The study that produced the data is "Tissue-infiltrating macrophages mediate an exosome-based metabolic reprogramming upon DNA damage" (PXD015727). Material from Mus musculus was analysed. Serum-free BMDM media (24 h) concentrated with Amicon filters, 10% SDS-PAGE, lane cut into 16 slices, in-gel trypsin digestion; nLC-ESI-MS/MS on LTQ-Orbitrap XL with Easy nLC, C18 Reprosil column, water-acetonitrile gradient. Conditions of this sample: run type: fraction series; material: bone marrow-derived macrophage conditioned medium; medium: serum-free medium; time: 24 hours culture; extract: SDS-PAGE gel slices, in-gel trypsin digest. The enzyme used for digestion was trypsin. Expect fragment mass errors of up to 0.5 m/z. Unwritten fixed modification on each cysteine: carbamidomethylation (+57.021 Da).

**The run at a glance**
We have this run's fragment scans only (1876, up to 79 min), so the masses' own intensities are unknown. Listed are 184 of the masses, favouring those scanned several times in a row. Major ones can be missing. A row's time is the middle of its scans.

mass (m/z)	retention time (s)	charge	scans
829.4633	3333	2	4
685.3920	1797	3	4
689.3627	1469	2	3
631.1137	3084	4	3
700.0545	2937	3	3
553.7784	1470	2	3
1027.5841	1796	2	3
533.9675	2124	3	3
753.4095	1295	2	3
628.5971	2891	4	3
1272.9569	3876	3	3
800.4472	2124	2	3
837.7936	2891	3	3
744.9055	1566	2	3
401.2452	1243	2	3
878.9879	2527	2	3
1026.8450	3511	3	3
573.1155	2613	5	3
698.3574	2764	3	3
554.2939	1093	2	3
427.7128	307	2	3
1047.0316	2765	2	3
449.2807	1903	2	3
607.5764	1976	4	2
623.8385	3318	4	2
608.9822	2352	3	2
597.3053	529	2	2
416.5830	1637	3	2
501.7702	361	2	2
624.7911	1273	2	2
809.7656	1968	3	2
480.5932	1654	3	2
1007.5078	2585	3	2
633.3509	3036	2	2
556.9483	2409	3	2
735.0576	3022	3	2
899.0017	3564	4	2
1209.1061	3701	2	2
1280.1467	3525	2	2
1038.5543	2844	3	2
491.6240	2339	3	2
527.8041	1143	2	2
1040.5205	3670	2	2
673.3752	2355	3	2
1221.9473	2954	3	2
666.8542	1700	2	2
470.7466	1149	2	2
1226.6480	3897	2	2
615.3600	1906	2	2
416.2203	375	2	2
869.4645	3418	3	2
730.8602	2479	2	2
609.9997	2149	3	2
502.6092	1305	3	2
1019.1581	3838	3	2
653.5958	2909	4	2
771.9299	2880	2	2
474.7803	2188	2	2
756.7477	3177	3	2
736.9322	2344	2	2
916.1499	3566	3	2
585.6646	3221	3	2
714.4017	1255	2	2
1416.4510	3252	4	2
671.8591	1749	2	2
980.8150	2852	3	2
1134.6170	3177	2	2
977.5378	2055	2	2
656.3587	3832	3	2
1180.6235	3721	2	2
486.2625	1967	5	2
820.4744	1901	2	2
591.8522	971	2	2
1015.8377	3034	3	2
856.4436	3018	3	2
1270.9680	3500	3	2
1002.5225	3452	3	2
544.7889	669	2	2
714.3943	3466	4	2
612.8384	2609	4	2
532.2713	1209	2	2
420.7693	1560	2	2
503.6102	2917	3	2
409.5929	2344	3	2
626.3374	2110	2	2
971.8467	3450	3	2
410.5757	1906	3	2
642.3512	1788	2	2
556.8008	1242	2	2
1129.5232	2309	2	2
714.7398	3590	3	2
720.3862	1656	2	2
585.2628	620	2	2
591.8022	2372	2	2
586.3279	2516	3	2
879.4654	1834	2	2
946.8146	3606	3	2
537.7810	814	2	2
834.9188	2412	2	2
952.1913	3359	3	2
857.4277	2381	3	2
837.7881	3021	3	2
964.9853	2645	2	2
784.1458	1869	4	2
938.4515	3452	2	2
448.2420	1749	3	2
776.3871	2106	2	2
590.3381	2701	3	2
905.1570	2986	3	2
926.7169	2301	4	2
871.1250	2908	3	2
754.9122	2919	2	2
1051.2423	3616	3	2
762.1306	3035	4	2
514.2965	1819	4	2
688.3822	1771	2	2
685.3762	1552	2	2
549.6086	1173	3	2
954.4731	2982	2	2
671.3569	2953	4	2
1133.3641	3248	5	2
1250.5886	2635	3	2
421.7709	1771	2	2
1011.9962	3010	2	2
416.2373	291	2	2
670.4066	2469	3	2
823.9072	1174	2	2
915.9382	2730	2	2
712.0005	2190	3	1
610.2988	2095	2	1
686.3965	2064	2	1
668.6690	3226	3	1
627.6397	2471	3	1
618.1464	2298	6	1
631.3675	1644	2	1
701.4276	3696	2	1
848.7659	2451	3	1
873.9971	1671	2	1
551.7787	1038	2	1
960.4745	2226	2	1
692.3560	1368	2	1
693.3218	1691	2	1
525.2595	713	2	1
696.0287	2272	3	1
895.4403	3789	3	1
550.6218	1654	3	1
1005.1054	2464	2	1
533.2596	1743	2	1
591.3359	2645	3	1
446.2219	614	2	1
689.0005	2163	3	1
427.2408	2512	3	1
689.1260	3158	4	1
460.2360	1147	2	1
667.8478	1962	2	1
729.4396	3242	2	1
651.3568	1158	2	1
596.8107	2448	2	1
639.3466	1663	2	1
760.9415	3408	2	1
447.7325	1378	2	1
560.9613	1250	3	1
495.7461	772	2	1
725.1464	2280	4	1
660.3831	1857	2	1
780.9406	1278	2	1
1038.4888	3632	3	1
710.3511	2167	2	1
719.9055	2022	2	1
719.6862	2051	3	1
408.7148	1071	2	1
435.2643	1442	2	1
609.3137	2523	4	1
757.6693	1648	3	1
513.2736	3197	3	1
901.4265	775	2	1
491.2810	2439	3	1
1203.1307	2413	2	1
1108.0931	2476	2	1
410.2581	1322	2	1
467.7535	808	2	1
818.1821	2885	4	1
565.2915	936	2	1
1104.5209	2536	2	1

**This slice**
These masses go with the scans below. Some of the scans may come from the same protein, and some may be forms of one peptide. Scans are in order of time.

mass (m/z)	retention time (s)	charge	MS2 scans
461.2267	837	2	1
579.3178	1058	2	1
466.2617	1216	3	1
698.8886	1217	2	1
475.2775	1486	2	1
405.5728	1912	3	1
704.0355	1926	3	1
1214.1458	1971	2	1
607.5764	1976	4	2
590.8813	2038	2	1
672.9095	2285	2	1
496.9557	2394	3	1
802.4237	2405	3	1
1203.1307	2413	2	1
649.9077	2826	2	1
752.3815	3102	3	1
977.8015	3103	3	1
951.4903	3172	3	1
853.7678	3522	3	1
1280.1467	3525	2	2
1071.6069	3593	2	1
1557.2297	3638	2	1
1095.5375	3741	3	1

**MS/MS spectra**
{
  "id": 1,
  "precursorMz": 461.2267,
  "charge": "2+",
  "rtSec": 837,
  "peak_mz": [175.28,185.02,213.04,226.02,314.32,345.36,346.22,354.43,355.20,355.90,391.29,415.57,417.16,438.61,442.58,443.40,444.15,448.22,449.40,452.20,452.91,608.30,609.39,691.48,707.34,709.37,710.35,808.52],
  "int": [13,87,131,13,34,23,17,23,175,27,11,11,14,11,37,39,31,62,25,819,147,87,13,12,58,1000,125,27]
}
Explained peaks: 175.28 is y1; 185.02 is a2; 213.04 is b2; 314.32 is b3; 355.20 is y6^2; 391.29 is y3; 448.22 is y4; 449.40 is y4 isotope; 452.20 is prec-H2O^2; 608.30 is y5; 609.39 is y5 isotope; 709.37 is y6; 710.35 is y6 isotope; 808.52 is y7
Possible sequences:
  IVTCGTDR (firm)
From: Actin-related protein 2/3 complex subunit 1B (Arpc1b, Q9WV32)

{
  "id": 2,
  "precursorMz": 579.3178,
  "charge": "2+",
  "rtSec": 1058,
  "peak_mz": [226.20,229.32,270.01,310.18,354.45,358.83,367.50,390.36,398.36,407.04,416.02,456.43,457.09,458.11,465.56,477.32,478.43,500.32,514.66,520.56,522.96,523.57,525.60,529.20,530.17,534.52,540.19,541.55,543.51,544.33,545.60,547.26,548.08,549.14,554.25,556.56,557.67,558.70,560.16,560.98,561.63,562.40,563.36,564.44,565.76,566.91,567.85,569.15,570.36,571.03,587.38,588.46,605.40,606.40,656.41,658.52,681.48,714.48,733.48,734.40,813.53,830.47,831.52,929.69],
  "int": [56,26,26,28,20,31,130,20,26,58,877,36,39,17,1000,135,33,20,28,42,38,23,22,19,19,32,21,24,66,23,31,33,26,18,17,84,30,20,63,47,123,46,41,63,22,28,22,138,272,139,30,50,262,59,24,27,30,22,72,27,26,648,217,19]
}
Explained peaks: 229.32 is b2; 310.18 is b3-H2O; 367.50 is y6^2; 390.36 is y3; 416.02 is y7^2; 465.56 is y8^2; 477.32 is y4; 478.43 is y4 isotope; 570.36 is prec-H2O^2; 587.38 is y5-H2O; 605.40 is y5; 606.40 is y5 isotope; 681.48 is b6; 733.48 is y6; 734.40 is y6 isotope; 813.53 is y7-NH3; 830.47 is y7; 831.52 is y7 isotope
Possible sequences:
  LDVPKQSSQR (firm)
From: Actin-related protein 2/3 complex subunit 1B (Arpc1b, Q9WV32)

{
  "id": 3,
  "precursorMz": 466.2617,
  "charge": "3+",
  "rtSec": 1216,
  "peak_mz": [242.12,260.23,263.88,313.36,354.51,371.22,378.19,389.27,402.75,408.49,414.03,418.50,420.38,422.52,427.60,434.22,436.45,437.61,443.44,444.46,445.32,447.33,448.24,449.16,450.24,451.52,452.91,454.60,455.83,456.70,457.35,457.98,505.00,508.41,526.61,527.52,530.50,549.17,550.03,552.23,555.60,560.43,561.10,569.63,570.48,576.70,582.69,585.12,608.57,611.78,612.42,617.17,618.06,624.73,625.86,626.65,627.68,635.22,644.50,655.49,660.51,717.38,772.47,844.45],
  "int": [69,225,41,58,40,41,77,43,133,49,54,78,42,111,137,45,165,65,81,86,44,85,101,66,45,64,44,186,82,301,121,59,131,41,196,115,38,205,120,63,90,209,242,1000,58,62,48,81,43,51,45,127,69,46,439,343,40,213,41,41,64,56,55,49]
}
Explained peaks: 260.23 is y2; 427.60 is b8-H2O^2; 436.45 is b8^2; 505.00 is b9^2; 526.61 is y4; 530.50 is b5; 569.63 is b10^2; 617.17 is b11-H2O^2; 625.86 is y5 or b11^2; 644.50 is b6
Possible sequences:
  SGAKWNKVHELK (firm)
From: Actin-related protein 2/3 complex subunit 1B (Arpc1b, Q9WV32)

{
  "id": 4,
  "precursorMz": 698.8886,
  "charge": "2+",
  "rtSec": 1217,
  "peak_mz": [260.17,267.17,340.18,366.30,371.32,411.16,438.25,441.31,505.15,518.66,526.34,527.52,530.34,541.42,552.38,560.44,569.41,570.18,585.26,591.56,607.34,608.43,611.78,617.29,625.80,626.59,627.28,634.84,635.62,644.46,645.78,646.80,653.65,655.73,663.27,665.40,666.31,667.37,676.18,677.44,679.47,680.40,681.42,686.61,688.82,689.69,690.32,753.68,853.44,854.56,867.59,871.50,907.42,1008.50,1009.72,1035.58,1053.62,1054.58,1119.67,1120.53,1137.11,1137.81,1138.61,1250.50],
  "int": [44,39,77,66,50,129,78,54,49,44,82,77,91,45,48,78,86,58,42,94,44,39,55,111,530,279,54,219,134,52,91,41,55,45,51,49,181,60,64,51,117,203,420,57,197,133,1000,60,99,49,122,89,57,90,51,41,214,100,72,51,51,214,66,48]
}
Same neutral mass as scan 3, at another charge and at about the same time. Shared peaks include that scan's b5, b6, b10^2, y2 and y4.
Explained peaks: 260.17 is y2; 371.32 is y3-H2O; 526.34 is y4; 530.34 is b5; 569.41 is b10^2; 591.56 is y9^2; 607.34 is y5-H2O; 625.80 is b11^2; 644.46 is b6; 690.32 is prec-H2O^2; 853.44 is b8-H2O; 867.59 is y7; 871.50 is b8; 1008.50 is b9; 1035.58 is y8-H2O; 1053.62 is y8; 1054.58 is y8 isotope; 1119.67 is b10-H2O
Possible sequences:
  SGAKWNKVHELK (firm)
From: Actin-related protein 2/3 complex subunit 1B (Arpc1b, Q9WV32)

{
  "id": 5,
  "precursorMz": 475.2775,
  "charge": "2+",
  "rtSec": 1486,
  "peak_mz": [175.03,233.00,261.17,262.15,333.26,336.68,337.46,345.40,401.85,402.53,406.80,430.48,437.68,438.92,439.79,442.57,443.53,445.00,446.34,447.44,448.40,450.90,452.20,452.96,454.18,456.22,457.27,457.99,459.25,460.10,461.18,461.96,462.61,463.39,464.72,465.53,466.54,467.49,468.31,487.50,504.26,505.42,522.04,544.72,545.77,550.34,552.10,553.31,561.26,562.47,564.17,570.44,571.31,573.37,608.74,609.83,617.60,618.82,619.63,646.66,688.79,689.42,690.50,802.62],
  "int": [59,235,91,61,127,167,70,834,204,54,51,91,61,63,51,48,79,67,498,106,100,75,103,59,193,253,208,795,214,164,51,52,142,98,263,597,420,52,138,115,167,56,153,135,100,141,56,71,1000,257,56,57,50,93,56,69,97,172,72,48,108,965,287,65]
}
Explained peaks: 175.03 is y1; 233.00 is a2; 261.17 is b2; 333.26 is y3; 345.40 is y6^2; 401.85 is y7^2; 446.34 is y4; 447.44 is y4 isotope; 504.26 is b4; 505.42 is b4 isotope; 561.26 is y5; 689.42 is y6; 690.50 is y6 isotope; 802.62 is y7
Possible sequences:
  FLKDLASR (firm)
From: DNA repair nuclease/redox regulator APEX1 (Apex1, P28352)

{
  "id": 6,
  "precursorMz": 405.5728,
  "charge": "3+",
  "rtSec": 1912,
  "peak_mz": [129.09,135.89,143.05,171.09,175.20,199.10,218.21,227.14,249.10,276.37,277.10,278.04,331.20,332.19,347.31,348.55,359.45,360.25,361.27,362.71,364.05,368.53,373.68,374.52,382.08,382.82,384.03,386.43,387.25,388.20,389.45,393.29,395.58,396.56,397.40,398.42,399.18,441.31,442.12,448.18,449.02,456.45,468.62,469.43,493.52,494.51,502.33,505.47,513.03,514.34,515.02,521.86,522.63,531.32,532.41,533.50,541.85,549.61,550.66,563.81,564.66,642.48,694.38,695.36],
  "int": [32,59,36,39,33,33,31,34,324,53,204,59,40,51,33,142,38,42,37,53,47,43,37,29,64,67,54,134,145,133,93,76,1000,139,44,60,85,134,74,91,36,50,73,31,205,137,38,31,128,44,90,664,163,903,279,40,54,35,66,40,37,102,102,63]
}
Explained peaks: nothing assigned
Possible sequences: no confident match

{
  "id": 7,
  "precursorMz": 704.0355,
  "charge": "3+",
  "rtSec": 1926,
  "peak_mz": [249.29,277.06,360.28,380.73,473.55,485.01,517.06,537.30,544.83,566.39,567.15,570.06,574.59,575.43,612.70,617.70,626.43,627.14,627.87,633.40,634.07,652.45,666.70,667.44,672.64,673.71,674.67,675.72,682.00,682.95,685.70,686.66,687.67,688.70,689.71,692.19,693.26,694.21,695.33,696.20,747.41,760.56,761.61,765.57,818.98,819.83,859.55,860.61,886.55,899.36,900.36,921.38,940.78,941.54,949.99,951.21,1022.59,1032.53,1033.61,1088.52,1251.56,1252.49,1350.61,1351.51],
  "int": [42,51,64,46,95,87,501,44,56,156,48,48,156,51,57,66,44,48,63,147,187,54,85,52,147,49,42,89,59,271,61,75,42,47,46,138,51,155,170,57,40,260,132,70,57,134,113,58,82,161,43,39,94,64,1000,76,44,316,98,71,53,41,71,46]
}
Explained peaks: 360.28 is y3; 473.55 is y4; 544.83 is b10^2; 574.59 is y5; 575.43 is y5 isotope; 626.43 is b11^2; 666.70 is y17^3; 675.72 is b12^2; 747.41 is b7; 760.56 is y6; 761.61 is y6 isotope; 818.98 is y14^2; 819.83 is b14^2; 859.55 is y7; 860.61 is y7 isotope; 886.55 is b8-NH3; 899.36 is y15^2; 1022.59 is y8; 1088.52 is b10; 1251.56 is b11; 1252.49 is b11 isotope; 1350.61 is b12; 1351.51 is b12 isotope
Possible sequences:
  IVTCGTDRNAYVWTLKGR (good)
From: Actin-related protein 2/3 complex subunit 1B (Arpc1b, Q9WV32)

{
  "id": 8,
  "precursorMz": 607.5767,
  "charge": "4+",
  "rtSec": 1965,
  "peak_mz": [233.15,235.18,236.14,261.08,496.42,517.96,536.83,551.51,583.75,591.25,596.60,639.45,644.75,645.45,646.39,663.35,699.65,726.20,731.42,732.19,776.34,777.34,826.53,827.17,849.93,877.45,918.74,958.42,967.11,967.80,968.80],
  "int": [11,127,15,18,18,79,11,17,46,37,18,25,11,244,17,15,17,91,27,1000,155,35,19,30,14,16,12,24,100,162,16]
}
Explained peaks: 235.18 is b2; 517.96 is y13^3; 645.45 is y17^3 or b6-H2O; 663.35 is b6; 726.20 is y19-NH3^3 or y19-H2O^3; 732.19 is y19^3; 776.34 is b7; 777.34 is b7 isotope; 877.45 is b8
Possible sequences:
  PHPYPALTPEQKKELSDIAHR (firm)
From: Fructose-bisphosphate aldolase A (Aldoa, P05064)

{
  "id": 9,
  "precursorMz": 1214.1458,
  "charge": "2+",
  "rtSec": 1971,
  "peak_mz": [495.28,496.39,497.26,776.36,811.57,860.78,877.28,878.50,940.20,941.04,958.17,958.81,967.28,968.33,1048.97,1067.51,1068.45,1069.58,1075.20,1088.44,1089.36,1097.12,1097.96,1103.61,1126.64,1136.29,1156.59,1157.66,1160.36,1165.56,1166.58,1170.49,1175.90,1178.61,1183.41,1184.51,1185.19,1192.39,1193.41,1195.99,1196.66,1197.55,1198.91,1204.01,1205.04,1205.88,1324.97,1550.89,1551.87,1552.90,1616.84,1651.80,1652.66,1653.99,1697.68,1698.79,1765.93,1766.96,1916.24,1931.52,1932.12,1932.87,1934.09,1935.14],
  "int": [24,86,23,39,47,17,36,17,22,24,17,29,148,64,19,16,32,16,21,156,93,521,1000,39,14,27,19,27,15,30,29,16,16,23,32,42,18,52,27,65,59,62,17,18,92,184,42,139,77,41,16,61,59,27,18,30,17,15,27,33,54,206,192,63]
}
Explained peaks: 495.28 is b4; 496.39 is y4; 497.26 is y4 isotope; 811.57 is y7; 967.28 is y17^2; 1068.45 is y9; 1069.58 is y9 isotope; 1088.44 is y19-H2O^2; 1097.12 is y19^2; 1103.61 is b10; 1178.61 is y10-H2O; 1196.66 is y10; 1205.04 is prec-H2O^2; 1324.97 is y11; 1550.89 is y13; 1551.87 is y13 isotope; 1616.84 is b14; 1651.80 is y14; 1652.66 is y14 isotope; 1916.24 is y17-NH3; 1932.12 is b17; 1932.87 is y17
Possible sequences:
  PHPYPALTPEQKKELSDIAHR (firm)
From: Fructose-bisphosphate aldolase A (Aldoa, P05064)

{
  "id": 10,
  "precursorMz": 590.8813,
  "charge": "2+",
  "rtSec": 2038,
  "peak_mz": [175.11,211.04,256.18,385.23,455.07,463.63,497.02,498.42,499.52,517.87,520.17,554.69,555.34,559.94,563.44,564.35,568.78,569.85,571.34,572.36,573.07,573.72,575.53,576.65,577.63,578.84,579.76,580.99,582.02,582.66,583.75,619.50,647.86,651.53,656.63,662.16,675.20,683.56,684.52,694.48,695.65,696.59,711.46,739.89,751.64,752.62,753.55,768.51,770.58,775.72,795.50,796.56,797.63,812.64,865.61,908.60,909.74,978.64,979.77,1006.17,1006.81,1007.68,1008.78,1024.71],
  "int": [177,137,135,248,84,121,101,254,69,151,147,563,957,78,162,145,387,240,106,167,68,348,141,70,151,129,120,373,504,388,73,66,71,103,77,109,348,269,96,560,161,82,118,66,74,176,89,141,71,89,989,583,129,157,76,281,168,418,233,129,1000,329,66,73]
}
Explained peaks: 175.11 is y1; 256.18 is b3; 385.23 is y3; 463.63 is y8^2; 498.42 is y4; 499.52 is y4 isotope; 520.17 is y9^2; 555.34 is y10^2; 582.02 is prec-H2O^2; 683.56 is b7; 684.52 is b7 isotope; 711.46 is y6; 812.64 is y7; 865.61 is a9; 908.60 is y8-NH3; 909.74 is y8-NH3 isotope; 1006.81 is b10; 1007.68 is b10 isotope
Possible sequences:
  AALLTGRLPIR (firm)
From: N-acetylgalactosamine-6-sulfatase (Galns, Q571E4)

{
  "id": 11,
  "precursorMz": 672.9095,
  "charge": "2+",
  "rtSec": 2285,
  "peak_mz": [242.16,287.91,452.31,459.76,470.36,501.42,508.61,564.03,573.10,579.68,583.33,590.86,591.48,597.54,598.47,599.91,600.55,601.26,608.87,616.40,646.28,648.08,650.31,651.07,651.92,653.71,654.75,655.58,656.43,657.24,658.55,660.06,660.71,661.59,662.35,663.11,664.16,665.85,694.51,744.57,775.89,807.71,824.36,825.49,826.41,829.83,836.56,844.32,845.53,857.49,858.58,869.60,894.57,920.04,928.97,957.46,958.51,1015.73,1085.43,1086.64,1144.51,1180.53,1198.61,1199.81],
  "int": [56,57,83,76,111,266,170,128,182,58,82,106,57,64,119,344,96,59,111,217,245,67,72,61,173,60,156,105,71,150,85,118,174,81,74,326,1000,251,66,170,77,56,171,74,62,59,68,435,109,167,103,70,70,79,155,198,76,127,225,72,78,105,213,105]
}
Explained peaks: 242.16 is y2-H2O; 470.36 is b5-H2O or b9-H2O^2; 501.42 is y4; 508.61 is y9^2; 573.10 is y10^2; 583.33 is b6-H2O; 599.91 is b11^2; 601.26 is b6; 616.40 is y5; 664.16 is prec-H2O^2; 744.57 is y6; 844.32 is b8; 857.49 is y7; 858.58 is y7 isotope; 957.46 is b9; 958.51 is b9 isotope; 1015.73 is y9; 1085.43 is b10; 1144.51 is y10; 1180.53 is b11-H2O; 1198.61 is b11
Possible sequences:
  SLESALKDLKIK (firm)
From: Actin-related protein 2/3 complex subunit 1B (Arpc1b, Q9WV32)

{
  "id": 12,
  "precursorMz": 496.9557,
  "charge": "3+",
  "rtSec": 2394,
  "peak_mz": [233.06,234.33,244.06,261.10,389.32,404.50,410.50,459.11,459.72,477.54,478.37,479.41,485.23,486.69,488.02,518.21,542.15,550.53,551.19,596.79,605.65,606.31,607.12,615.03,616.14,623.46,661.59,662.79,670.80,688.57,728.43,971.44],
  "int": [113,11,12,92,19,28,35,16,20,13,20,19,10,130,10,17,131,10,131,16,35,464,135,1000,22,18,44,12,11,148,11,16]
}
Explained peaks: 486.69 is y8^2; 542.15 is y9-H2O^2; 551.19 is y9^2; 606.31 is b11-H2O^2; 615.03 is b11^2
Possible sequences:
  ETGTEVVMRILLK (tentative)
From: Mitochondrial transcription rescue factor 1 (Mtres1, Q9CQF4), if the peptide is right

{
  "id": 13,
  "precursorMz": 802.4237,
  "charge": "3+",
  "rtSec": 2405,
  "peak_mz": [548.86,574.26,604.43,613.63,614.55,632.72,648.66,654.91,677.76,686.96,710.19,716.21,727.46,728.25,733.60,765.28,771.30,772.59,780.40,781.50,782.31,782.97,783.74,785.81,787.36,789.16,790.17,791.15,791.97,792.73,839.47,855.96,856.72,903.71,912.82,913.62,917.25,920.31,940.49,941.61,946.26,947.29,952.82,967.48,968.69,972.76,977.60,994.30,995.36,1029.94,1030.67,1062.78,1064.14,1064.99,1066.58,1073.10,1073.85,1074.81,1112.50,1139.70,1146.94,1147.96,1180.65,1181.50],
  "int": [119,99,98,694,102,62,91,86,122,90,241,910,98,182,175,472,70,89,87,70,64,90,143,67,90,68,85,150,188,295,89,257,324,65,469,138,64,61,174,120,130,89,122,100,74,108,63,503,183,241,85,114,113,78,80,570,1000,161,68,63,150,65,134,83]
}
Explained peaks: 548.86 is y10^2; 574.26 is y5; 613.63 is y11^2; 686.96 is y18^3; 727.46 is y13^2; 733.60 is b12^2; 772.59 is y7; 791.97 is y14^2; 855.96 is y15^2; 912.82 is y16^2; 940.49 is y9; 941.61 is y9 isotope; 994.30 is y17^2; 1029.94 is y18^2; 1073.10 is y19^2; 1146.94 is y20^2; 1180.65 is b10; 1181.50 is b10 isotope
Possible sequences:
  IFSAYIKEVEERPAPTPWGSK (firm)
From: Actin-related protein 2/3 complex subunit 1B (Arpc1b, Q9WV32)

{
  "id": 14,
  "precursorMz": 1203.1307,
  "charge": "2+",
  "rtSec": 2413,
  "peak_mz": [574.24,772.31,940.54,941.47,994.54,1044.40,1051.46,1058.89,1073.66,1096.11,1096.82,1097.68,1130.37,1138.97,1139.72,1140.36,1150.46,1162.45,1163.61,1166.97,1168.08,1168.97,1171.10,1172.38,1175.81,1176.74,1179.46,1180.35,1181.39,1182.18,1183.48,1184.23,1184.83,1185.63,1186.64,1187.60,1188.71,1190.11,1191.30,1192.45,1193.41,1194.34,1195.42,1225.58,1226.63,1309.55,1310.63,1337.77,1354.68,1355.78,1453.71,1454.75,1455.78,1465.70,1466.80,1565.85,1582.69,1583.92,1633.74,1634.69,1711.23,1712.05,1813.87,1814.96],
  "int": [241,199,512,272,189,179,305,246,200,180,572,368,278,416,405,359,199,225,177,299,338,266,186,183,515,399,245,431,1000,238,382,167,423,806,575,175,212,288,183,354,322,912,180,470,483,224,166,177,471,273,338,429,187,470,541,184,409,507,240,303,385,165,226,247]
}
The same neutral mass as scan 13, in a different charge state and at about the same time. Shared peaks include that scan's y5, y7 and y9.
Explained peaks: 574.24 is y5; 772.31 is y7; 940.54 is y9; 941.47 is y9 isotope; 1051.46 is b9; 1096.82 is y10; 1097.68 is y10 isotope; 1162.45 is b10-H2O; 1194.34 is prec-H2O^2; 1225.58 is y11; 1309.55 is b11; 1310.63 is b11 isotope; 1354.68 is y12; 1355.78 is y12 isotope; 1453.71 is y13; 1465.70 is b12; 1582.69 is y14; 1633.74 is b14; 1634.69 is b14 isotope; 1813.87 is b16-H2O
Possible sequences:
  IFSAYIKEVEERPAPTPWGSK (firm)
From: Actin-related protein 2/3 complex subunit 1B (Arpc1b, Q9WV32)

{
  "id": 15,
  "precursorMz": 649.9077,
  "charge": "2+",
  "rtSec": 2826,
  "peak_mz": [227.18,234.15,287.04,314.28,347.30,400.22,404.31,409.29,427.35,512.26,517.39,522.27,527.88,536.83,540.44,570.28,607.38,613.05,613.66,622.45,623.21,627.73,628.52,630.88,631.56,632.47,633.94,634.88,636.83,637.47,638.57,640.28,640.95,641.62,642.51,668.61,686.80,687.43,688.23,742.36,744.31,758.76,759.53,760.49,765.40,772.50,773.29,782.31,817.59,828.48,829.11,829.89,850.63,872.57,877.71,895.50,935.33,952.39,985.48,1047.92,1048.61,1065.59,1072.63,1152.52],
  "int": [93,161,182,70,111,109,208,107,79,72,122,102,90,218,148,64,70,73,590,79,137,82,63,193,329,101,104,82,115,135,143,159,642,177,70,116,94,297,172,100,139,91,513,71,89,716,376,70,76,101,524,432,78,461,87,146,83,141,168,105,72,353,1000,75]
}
Explained peaks: 227.18 is b2; 234.15 is y2; 314.28 is b3; 347.30 is y3; 404.31 is y4; 409.29 is b4-H2O; 427.35 is b4; 512.26 is a5; 517.39 is y5; 522.27 is b5-H2O; 536.83 is y10^2; 540.44 is b5; 631.56 is y6; 632.47 is y6 isotope; 640.95 is prec-H2O^2; 668.61 is b6; 742.36 is y7-NH3; 759.53 is y7; 760.49 is y7 isotope; 765.40 is b7-NH3; 782.31 is b7; 872.57 is y8; 895.50 is b8; 952.39 is b9; 985.48 is y9; 1048.61 is b10-NH3; 1065.59 is b10; 1072.63 is y10; 1152.52 is b11
Possible sequences:
  ILSLLQNLGISK (firm)
From: N-acetylgalactosamine-6-sulfatase (Galns, Q571E4)

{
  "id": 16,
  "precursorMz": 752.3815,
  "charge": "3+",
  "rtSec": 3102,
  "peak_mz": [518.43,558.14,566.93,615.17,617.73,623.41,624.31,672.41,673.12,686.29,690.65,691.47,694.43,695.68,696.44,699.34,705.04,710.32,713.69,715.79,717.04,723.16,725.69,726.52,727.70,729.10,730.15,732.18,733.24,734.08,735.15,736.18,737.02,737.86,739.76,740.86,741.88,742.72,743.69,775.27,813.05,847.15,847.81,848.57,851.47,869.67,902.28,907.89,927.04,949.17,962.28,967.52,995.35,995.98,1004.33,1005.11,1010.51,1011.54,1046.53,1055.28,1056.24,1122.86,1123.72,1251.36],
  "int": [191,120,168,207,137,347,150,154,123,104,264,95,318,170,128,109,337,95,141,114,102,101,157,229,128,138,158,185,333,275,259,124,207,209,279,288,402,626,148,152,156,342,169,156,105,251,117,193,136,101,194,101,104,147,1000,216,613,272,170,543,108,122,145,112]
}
Explained peaks: 518.43 is y4; 566.93 is b9^2; 623.41 is b10^2; 672.41 is b6-H2O; 690.65 is y11^2; 705.04 is b11^2; 813.05 is b13^2; 847.15 is y7 or y13^2; 869.67 is b14^2; 962.28 is b16^2; 1004.33 is y16^2 or b8; 1010.51 is y8; 1011.54 is y8 isotope; 1055.28 is b17^2; 1123.72 is y9
Possible sequences:
  TFGKQQWQQLYDTLNAWK (firm)
From: Eukaryotic translation initiation factor 3 subunit M (Eif3m, Q99JX4)

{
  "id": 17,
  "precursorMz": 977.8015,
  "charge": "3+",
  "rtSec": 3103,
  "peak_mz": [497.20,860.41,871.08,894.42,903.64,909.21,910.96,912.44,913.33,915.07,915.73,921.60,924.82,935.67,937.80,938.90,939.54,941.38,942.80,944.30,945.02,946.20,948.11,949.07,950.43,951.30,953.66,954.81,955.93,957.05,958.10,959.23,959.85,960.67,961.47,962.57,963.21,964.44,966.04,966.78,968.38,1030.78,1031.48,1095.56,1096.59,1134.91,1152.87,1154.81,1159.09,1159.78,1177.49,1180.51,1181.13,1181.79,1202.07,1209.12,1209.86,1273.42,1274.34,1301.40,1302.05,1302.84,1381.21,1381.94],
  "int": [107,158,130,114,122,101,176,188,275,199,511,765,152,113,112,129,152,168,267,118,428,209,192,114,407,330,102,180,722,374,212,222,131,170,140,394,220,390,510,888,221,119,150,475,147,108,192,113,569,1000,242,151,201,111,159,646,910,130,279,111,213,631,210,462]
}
Explained peaks: 497.20 is b6-H2O; 860.41 is y14^2; 921.60 is b19^2; 945.02 is y26^3; 962.57 is y7; 966.78 is y16^2; 1031.48 is y17^2; 1095.56 is y18^2; 1180.51 is y20^2; 1209.12 is y21^2; 1302.05 is y23^2; 1381.21 is y25^2
Possible sequences:
  VAGTGEGGLEELVEELNSGKVM(ox)YAFCR (good)
From: Drebrin-like protein (Dbnl, Q62418)

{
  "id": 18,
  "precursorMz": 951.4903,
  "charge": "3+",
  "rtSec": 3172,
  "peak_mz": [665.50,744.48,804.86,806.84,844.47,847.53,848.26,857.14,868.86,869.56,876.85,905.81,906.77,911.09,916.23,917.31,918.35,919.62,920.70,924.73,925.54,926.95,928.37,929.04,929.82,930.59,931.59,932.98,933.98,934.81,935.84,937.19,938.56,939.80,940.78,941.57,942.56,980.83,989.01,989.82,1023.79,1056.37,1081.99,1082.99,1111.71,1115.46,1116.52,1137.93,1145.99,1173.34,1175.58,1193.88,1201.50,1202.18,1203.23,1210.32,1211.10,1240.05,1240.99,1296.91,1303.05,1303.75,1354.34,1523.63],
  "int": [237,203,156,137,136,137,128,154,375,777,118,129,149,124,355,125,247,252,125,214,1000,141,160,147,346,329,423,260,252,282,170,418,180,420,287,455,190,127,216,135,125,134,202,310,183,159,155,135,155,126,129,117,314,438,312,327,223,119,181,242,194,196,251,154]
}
Explained peaks: 665.50 is y11^2; 744.48 is y6; 868.86 is y21^3; 869.56 is b14^2; 926.95 is b15^2; 989.01 is y16^2; 1081.99 is y17^2; 1115.46 is y9 or b9-NH3; 1145.99 is y18^2; 1210.32 is y19^2; 1240.05 is b20^2; 1296.91 is b21^2; 1303.05 is y21^2; 1523.63 is b12
Possible sequences:
  TFGKQQWQQLYDTLNAWKQNLNK (firm)
From: Eukaryotic translation initiation factor 3 subunit M (Eif3m, Q99JX4)

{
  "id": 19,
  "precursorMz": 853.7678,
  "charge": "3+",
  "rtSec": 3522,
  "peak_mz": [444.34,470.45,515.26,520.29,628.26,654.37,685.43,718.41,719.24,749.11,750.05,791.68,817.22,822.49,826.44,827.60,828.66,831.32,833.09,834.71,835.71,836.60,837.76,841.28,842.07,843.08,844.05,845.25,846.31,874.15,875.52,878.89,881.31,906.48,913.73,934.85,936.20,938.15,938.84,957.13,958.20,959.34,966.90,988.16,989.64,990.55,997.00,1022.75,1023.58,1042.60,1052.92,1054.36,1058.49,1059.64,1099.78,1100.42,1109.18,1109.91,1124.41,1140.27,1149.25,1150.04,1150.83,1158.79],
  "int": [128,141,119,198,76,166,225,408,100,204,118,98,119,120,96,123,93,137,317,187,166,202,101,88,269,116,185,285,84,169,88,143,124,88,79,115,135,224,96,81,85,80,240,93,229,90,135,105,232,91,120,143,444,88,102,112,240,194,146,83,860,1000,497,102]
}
Explained peaks: 444.34 is y4; 515.26 is y5; 628.26 is y6; 685.43 is y7; 827.60 is y15^2; 881.31 is b16^2; 906.48 is b9; 938.15 is b17^2; 1058.49 is b20^2; 1109.18 is b21^2; 1158.79 is b22^2
Possible sequences:
  ASLDSM(ox)LGDLEQELQDLGIATVPK (good)
From: Leupaxin (Lpxn, Q99N69)

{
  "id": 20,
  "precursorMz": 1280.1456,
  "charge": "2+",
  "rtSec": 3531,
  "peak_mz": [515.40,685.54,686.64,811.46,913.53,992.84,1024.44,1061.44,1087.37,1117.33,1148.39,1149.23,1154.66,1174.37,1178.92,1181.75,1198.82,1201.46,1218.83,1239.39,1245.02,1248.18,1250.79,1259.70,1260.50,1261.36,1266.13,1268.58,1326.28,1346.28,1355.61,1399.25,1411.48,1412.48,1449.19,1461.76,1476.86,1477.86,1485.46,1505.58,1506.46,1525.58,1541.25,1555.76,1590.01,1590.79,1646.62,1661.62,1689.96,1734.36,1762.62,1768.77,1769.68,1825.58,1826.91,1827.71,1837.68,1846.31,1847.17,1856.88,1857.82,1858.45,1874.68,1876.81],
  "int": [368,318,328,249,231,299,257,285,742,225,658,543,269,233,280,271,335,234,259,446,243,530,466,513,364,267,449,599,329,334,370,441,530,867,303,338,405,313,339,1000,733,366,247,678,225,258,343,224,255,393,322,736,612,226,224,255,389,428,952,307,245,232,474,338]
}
Explained peaks: 515.40 is y5; 913.53 is y9 or y17^2; 1024.44 is y10-NH3; 1148.39 is b11; 1149.23 is b11 isotope; 1154.66 is y11; 1201.46 is y22^2; 1245.02 is y23^2; 1411.48 is y13; 1646.62 is b15; 1768.77 is y16; 1769.68 is y16 isotope; 1825.58 is y17; 1874.68 is b17
Possible sequences:
  ASLDSM(ox)LGDLEQELQDLGIATVPK (good)
From: Leupaxin (Lpxn, Q99N69)

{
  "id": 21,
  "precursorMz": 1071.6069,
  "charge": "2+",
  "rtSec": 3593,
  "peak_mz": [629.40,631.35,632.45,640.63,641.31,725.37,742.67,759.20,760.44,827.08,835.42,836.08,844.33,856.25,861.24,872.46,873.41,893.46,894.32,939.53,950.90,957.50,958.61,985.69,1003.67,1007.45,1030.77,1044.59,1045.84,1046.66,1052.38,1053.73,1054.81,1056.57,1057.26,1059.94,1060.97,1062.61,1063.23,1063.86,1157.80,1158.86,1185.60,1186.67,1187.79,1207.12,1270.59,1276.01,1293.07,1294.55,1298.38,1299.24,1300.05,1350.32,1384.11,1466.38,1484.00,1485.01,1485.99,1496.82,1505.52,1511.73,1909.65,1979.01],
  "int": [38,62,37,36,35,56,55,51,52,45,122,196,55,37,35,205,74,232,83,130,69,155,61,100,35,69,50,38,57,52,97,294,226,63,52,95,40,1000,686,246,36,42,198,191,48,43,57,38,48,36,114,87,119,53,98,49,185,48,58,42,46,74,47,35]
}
Compared with scan 15, this peptide measures about 843.40 Da heavier. Recurring here: scan 15's y8 and y9. Shifted by that mass: scan 15's b3 to 1157.80 (b11 here), b4 to 1270.59 (b12 here), b6 to 1511.73 (b14 here).
Explained peaks: 641.31 is b6-H2O; 742.67 is y14^2; 835.42 is y16^2; 844.33 is b8; 872.46 is y8; 873.41 is y8 isotope; 893.46 is y17^2; 939.53 is b9-H2O; 957.50 is b9; 958.61 is b9 isotope; 985.69 is y9; 1052.38 is b10-H2O; 1053.73 is b10-NH3; 1054.81 is b10-NH3 isotope; 1062.61 is prec-H2O^2; 1157.80 is b11; 1185.60 is y11; 1270.59 is b12; 1484.00 is y14; 1485.01 is y14 isotope; 1511.73 is b14; 1979.01 is b19-NH3
Possible sequences:
  EIDDSVGKILSLLQNLGISK (firm)
From: N-acetylgalactosamine-6-sulfatase (Galns, Q571E4)

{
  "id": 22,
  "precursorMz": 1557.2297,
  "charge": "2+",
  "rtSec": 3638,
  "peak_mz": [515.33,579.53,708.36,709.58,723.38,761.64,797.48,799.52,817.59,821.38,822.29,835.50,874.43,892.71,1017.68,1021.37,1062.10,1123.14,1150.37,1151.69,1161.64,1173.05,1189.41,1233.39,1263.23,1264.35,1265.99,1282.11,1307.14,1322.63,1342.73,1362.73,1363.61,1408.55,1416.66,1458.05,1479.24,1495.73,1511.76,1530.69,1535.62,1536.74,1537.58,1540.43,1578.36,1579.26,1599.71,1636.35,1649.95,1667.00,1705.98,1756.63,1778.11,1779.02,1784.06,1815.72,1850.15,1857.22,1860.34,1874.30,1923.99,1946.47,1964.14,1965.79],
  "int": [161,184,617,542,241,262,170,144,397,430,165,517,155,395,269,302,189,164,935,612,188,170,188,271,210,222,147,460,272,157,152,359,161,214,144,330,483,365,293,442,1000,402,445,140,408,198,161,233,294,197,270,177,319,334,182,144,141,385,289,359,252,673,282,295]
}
Explained peaks: 708.36 is y5; 821.38 is y6; 822.29 is y6 isotope; 835.50 is b8; 874.43 is b9-H2O or y7-H2O; 892.71 is y7; 1021.37 is y8; 1150.37 is y9; 1189.41 is b12-H2O; 1282.11 is y23^2; 1535.62 is y13; 1536.74 is y13 isotope; 1778.11 is y15; 1779.02 is y15 isotope
Possible sequences:
  TGDDYVAIGADEEELGSQIEEAIYQEIR (good)
From: Transcription elongation factor A protein 1 (Tcea1, P10711)

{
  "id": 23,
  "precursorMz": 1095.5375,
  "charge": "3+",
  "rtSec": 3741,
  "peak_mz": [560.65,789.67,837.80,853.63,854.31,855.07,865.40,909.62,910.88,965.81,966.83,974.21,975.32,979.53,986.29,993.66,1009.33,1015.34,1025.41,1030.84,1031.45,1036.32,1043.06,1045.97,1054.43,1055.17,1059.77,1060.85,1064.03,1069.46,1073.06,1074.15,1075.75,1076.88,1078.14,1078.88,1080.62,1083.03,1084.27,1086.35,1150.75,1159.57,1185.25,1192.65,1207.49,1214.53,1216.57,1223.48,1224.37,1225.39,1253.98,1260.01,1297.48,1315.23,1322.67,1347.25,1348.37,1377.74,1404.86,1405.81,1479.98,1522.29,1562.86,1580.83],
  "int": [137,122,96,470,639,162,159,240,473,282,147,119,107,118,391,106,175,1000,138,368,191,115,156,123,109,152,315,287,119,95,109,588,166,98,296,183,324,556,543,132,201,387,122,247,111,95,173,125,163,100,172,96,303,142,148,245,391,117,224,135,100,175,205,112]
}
Explained peaks: 789.67 is y14^2; 853.63 is y16^2; 854.31 is b15^2; 974.21 is y18^2; 986.29 is y26^3; 1030.84 is y19^2; 1159.57 is y21^2; 1192.65 is b21^2; 1207.49 is b10-H2O; 1223.48 is y22^2; 1347.25 is y24^2 or b24-H2O^2; 1404.86 is y25^2
Possible sequences:
  EISFDTM(ox)QQELQIGADDVEAFVIDAVRTK (good)
From: Eukaryotic translation initiation factor 3 subunit M (Eif3m, Q99JX4)

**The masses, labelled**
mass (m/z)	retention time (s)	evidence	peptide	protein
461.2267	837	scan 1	IVTCGTDR	Arpc1b
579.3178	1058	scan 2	LDVPKQSSQR	Arpc1b
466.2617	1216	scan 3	SGAKWNKVHELK	Arpc1b
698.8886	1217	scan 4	SGAKWNKVHELK	Arpc1b
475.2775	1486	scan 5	FLKDLASR	Apex1
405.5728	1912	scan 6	no label	-
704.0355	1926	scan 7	IVTCGTDRNAYVWTLKGR	Arpc1b
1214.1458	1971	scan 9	PHPYPALTPEQKKELSDIAHR	Aldoa
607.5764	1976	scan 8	PHPYPALTPEQKKELSDIAHR	Aldoa
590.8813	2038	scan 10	AALLTGRLPIR	Galns
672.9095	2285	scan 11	SLESALKDLKIK	Arpc1b
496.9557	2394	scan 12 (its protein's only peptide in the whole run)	ETGTEVVMRILLK (uncertain)	Mtres1, if the peptide is right (rests on one peptide)
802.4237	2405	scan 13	IFSAYIKEVEERPAPTPWGSK	Arpc1b
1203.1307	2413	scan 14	IFSAYIKEVEERPAPTPWGSK	Arpc1b
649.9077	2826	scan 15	ILSLLQNLGISK	Galns
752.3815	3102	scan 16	TFGKQQWQQLYDTLNAWK	Eif3m
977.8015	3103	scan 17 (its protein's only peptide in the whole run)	VAGTGEGGLEELVEELNSGKVM(ox)YAFCR	Dbnl (rests on one peptide)
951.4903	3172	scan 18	TFGKQQWQQLYDTLNAWKQNLNK	Eif3m
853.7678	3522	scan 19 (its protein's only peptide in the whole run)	ASLDSM(ox)LGDLEQELQDLGIATVPK	Lpxn (rests on one peptide)
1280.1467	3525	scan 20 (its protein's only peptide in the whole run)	ASLDSM(ox)LGDLEQELQDLGIATVPK	Lpxn (rests on one peptide)
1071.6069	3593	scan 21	EIDDSVGKILSLLQNLGISK	Galns
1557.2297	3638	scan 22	TGDDYVAIGADEEELGSQIEEAIYQEIR	Tcea1
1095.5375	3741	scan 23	EISFDTM(ox)QQELQIGADDVEAFVIDAVRTK	Eif3m

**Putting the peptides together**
- Scans 1, 2, 3, 4, 7, 11, 13 and 14: 6 peptides of Actin-related protein 2/3 complex subunit 1B (Arpc1b, Q9WV32). These scans cover residues 38-49, 67-84, 168-188, 285-294 and 361-372 of its 372 residues.
- Scans 10, 15 and 21: 3 peptides of N-acetylgalactosamine-6-sulfatase (Galns, Q571E4). These scans cover residues 81-91 and 258-277 of its 520 residues.
- Scans 16, 18 and 23: 3 peptides of Eukaryotic translation initiation factor 3 subunit M (Eif3m, Q99JX4). These scans cover residues 291-319 and 341-363 of its 374 residues.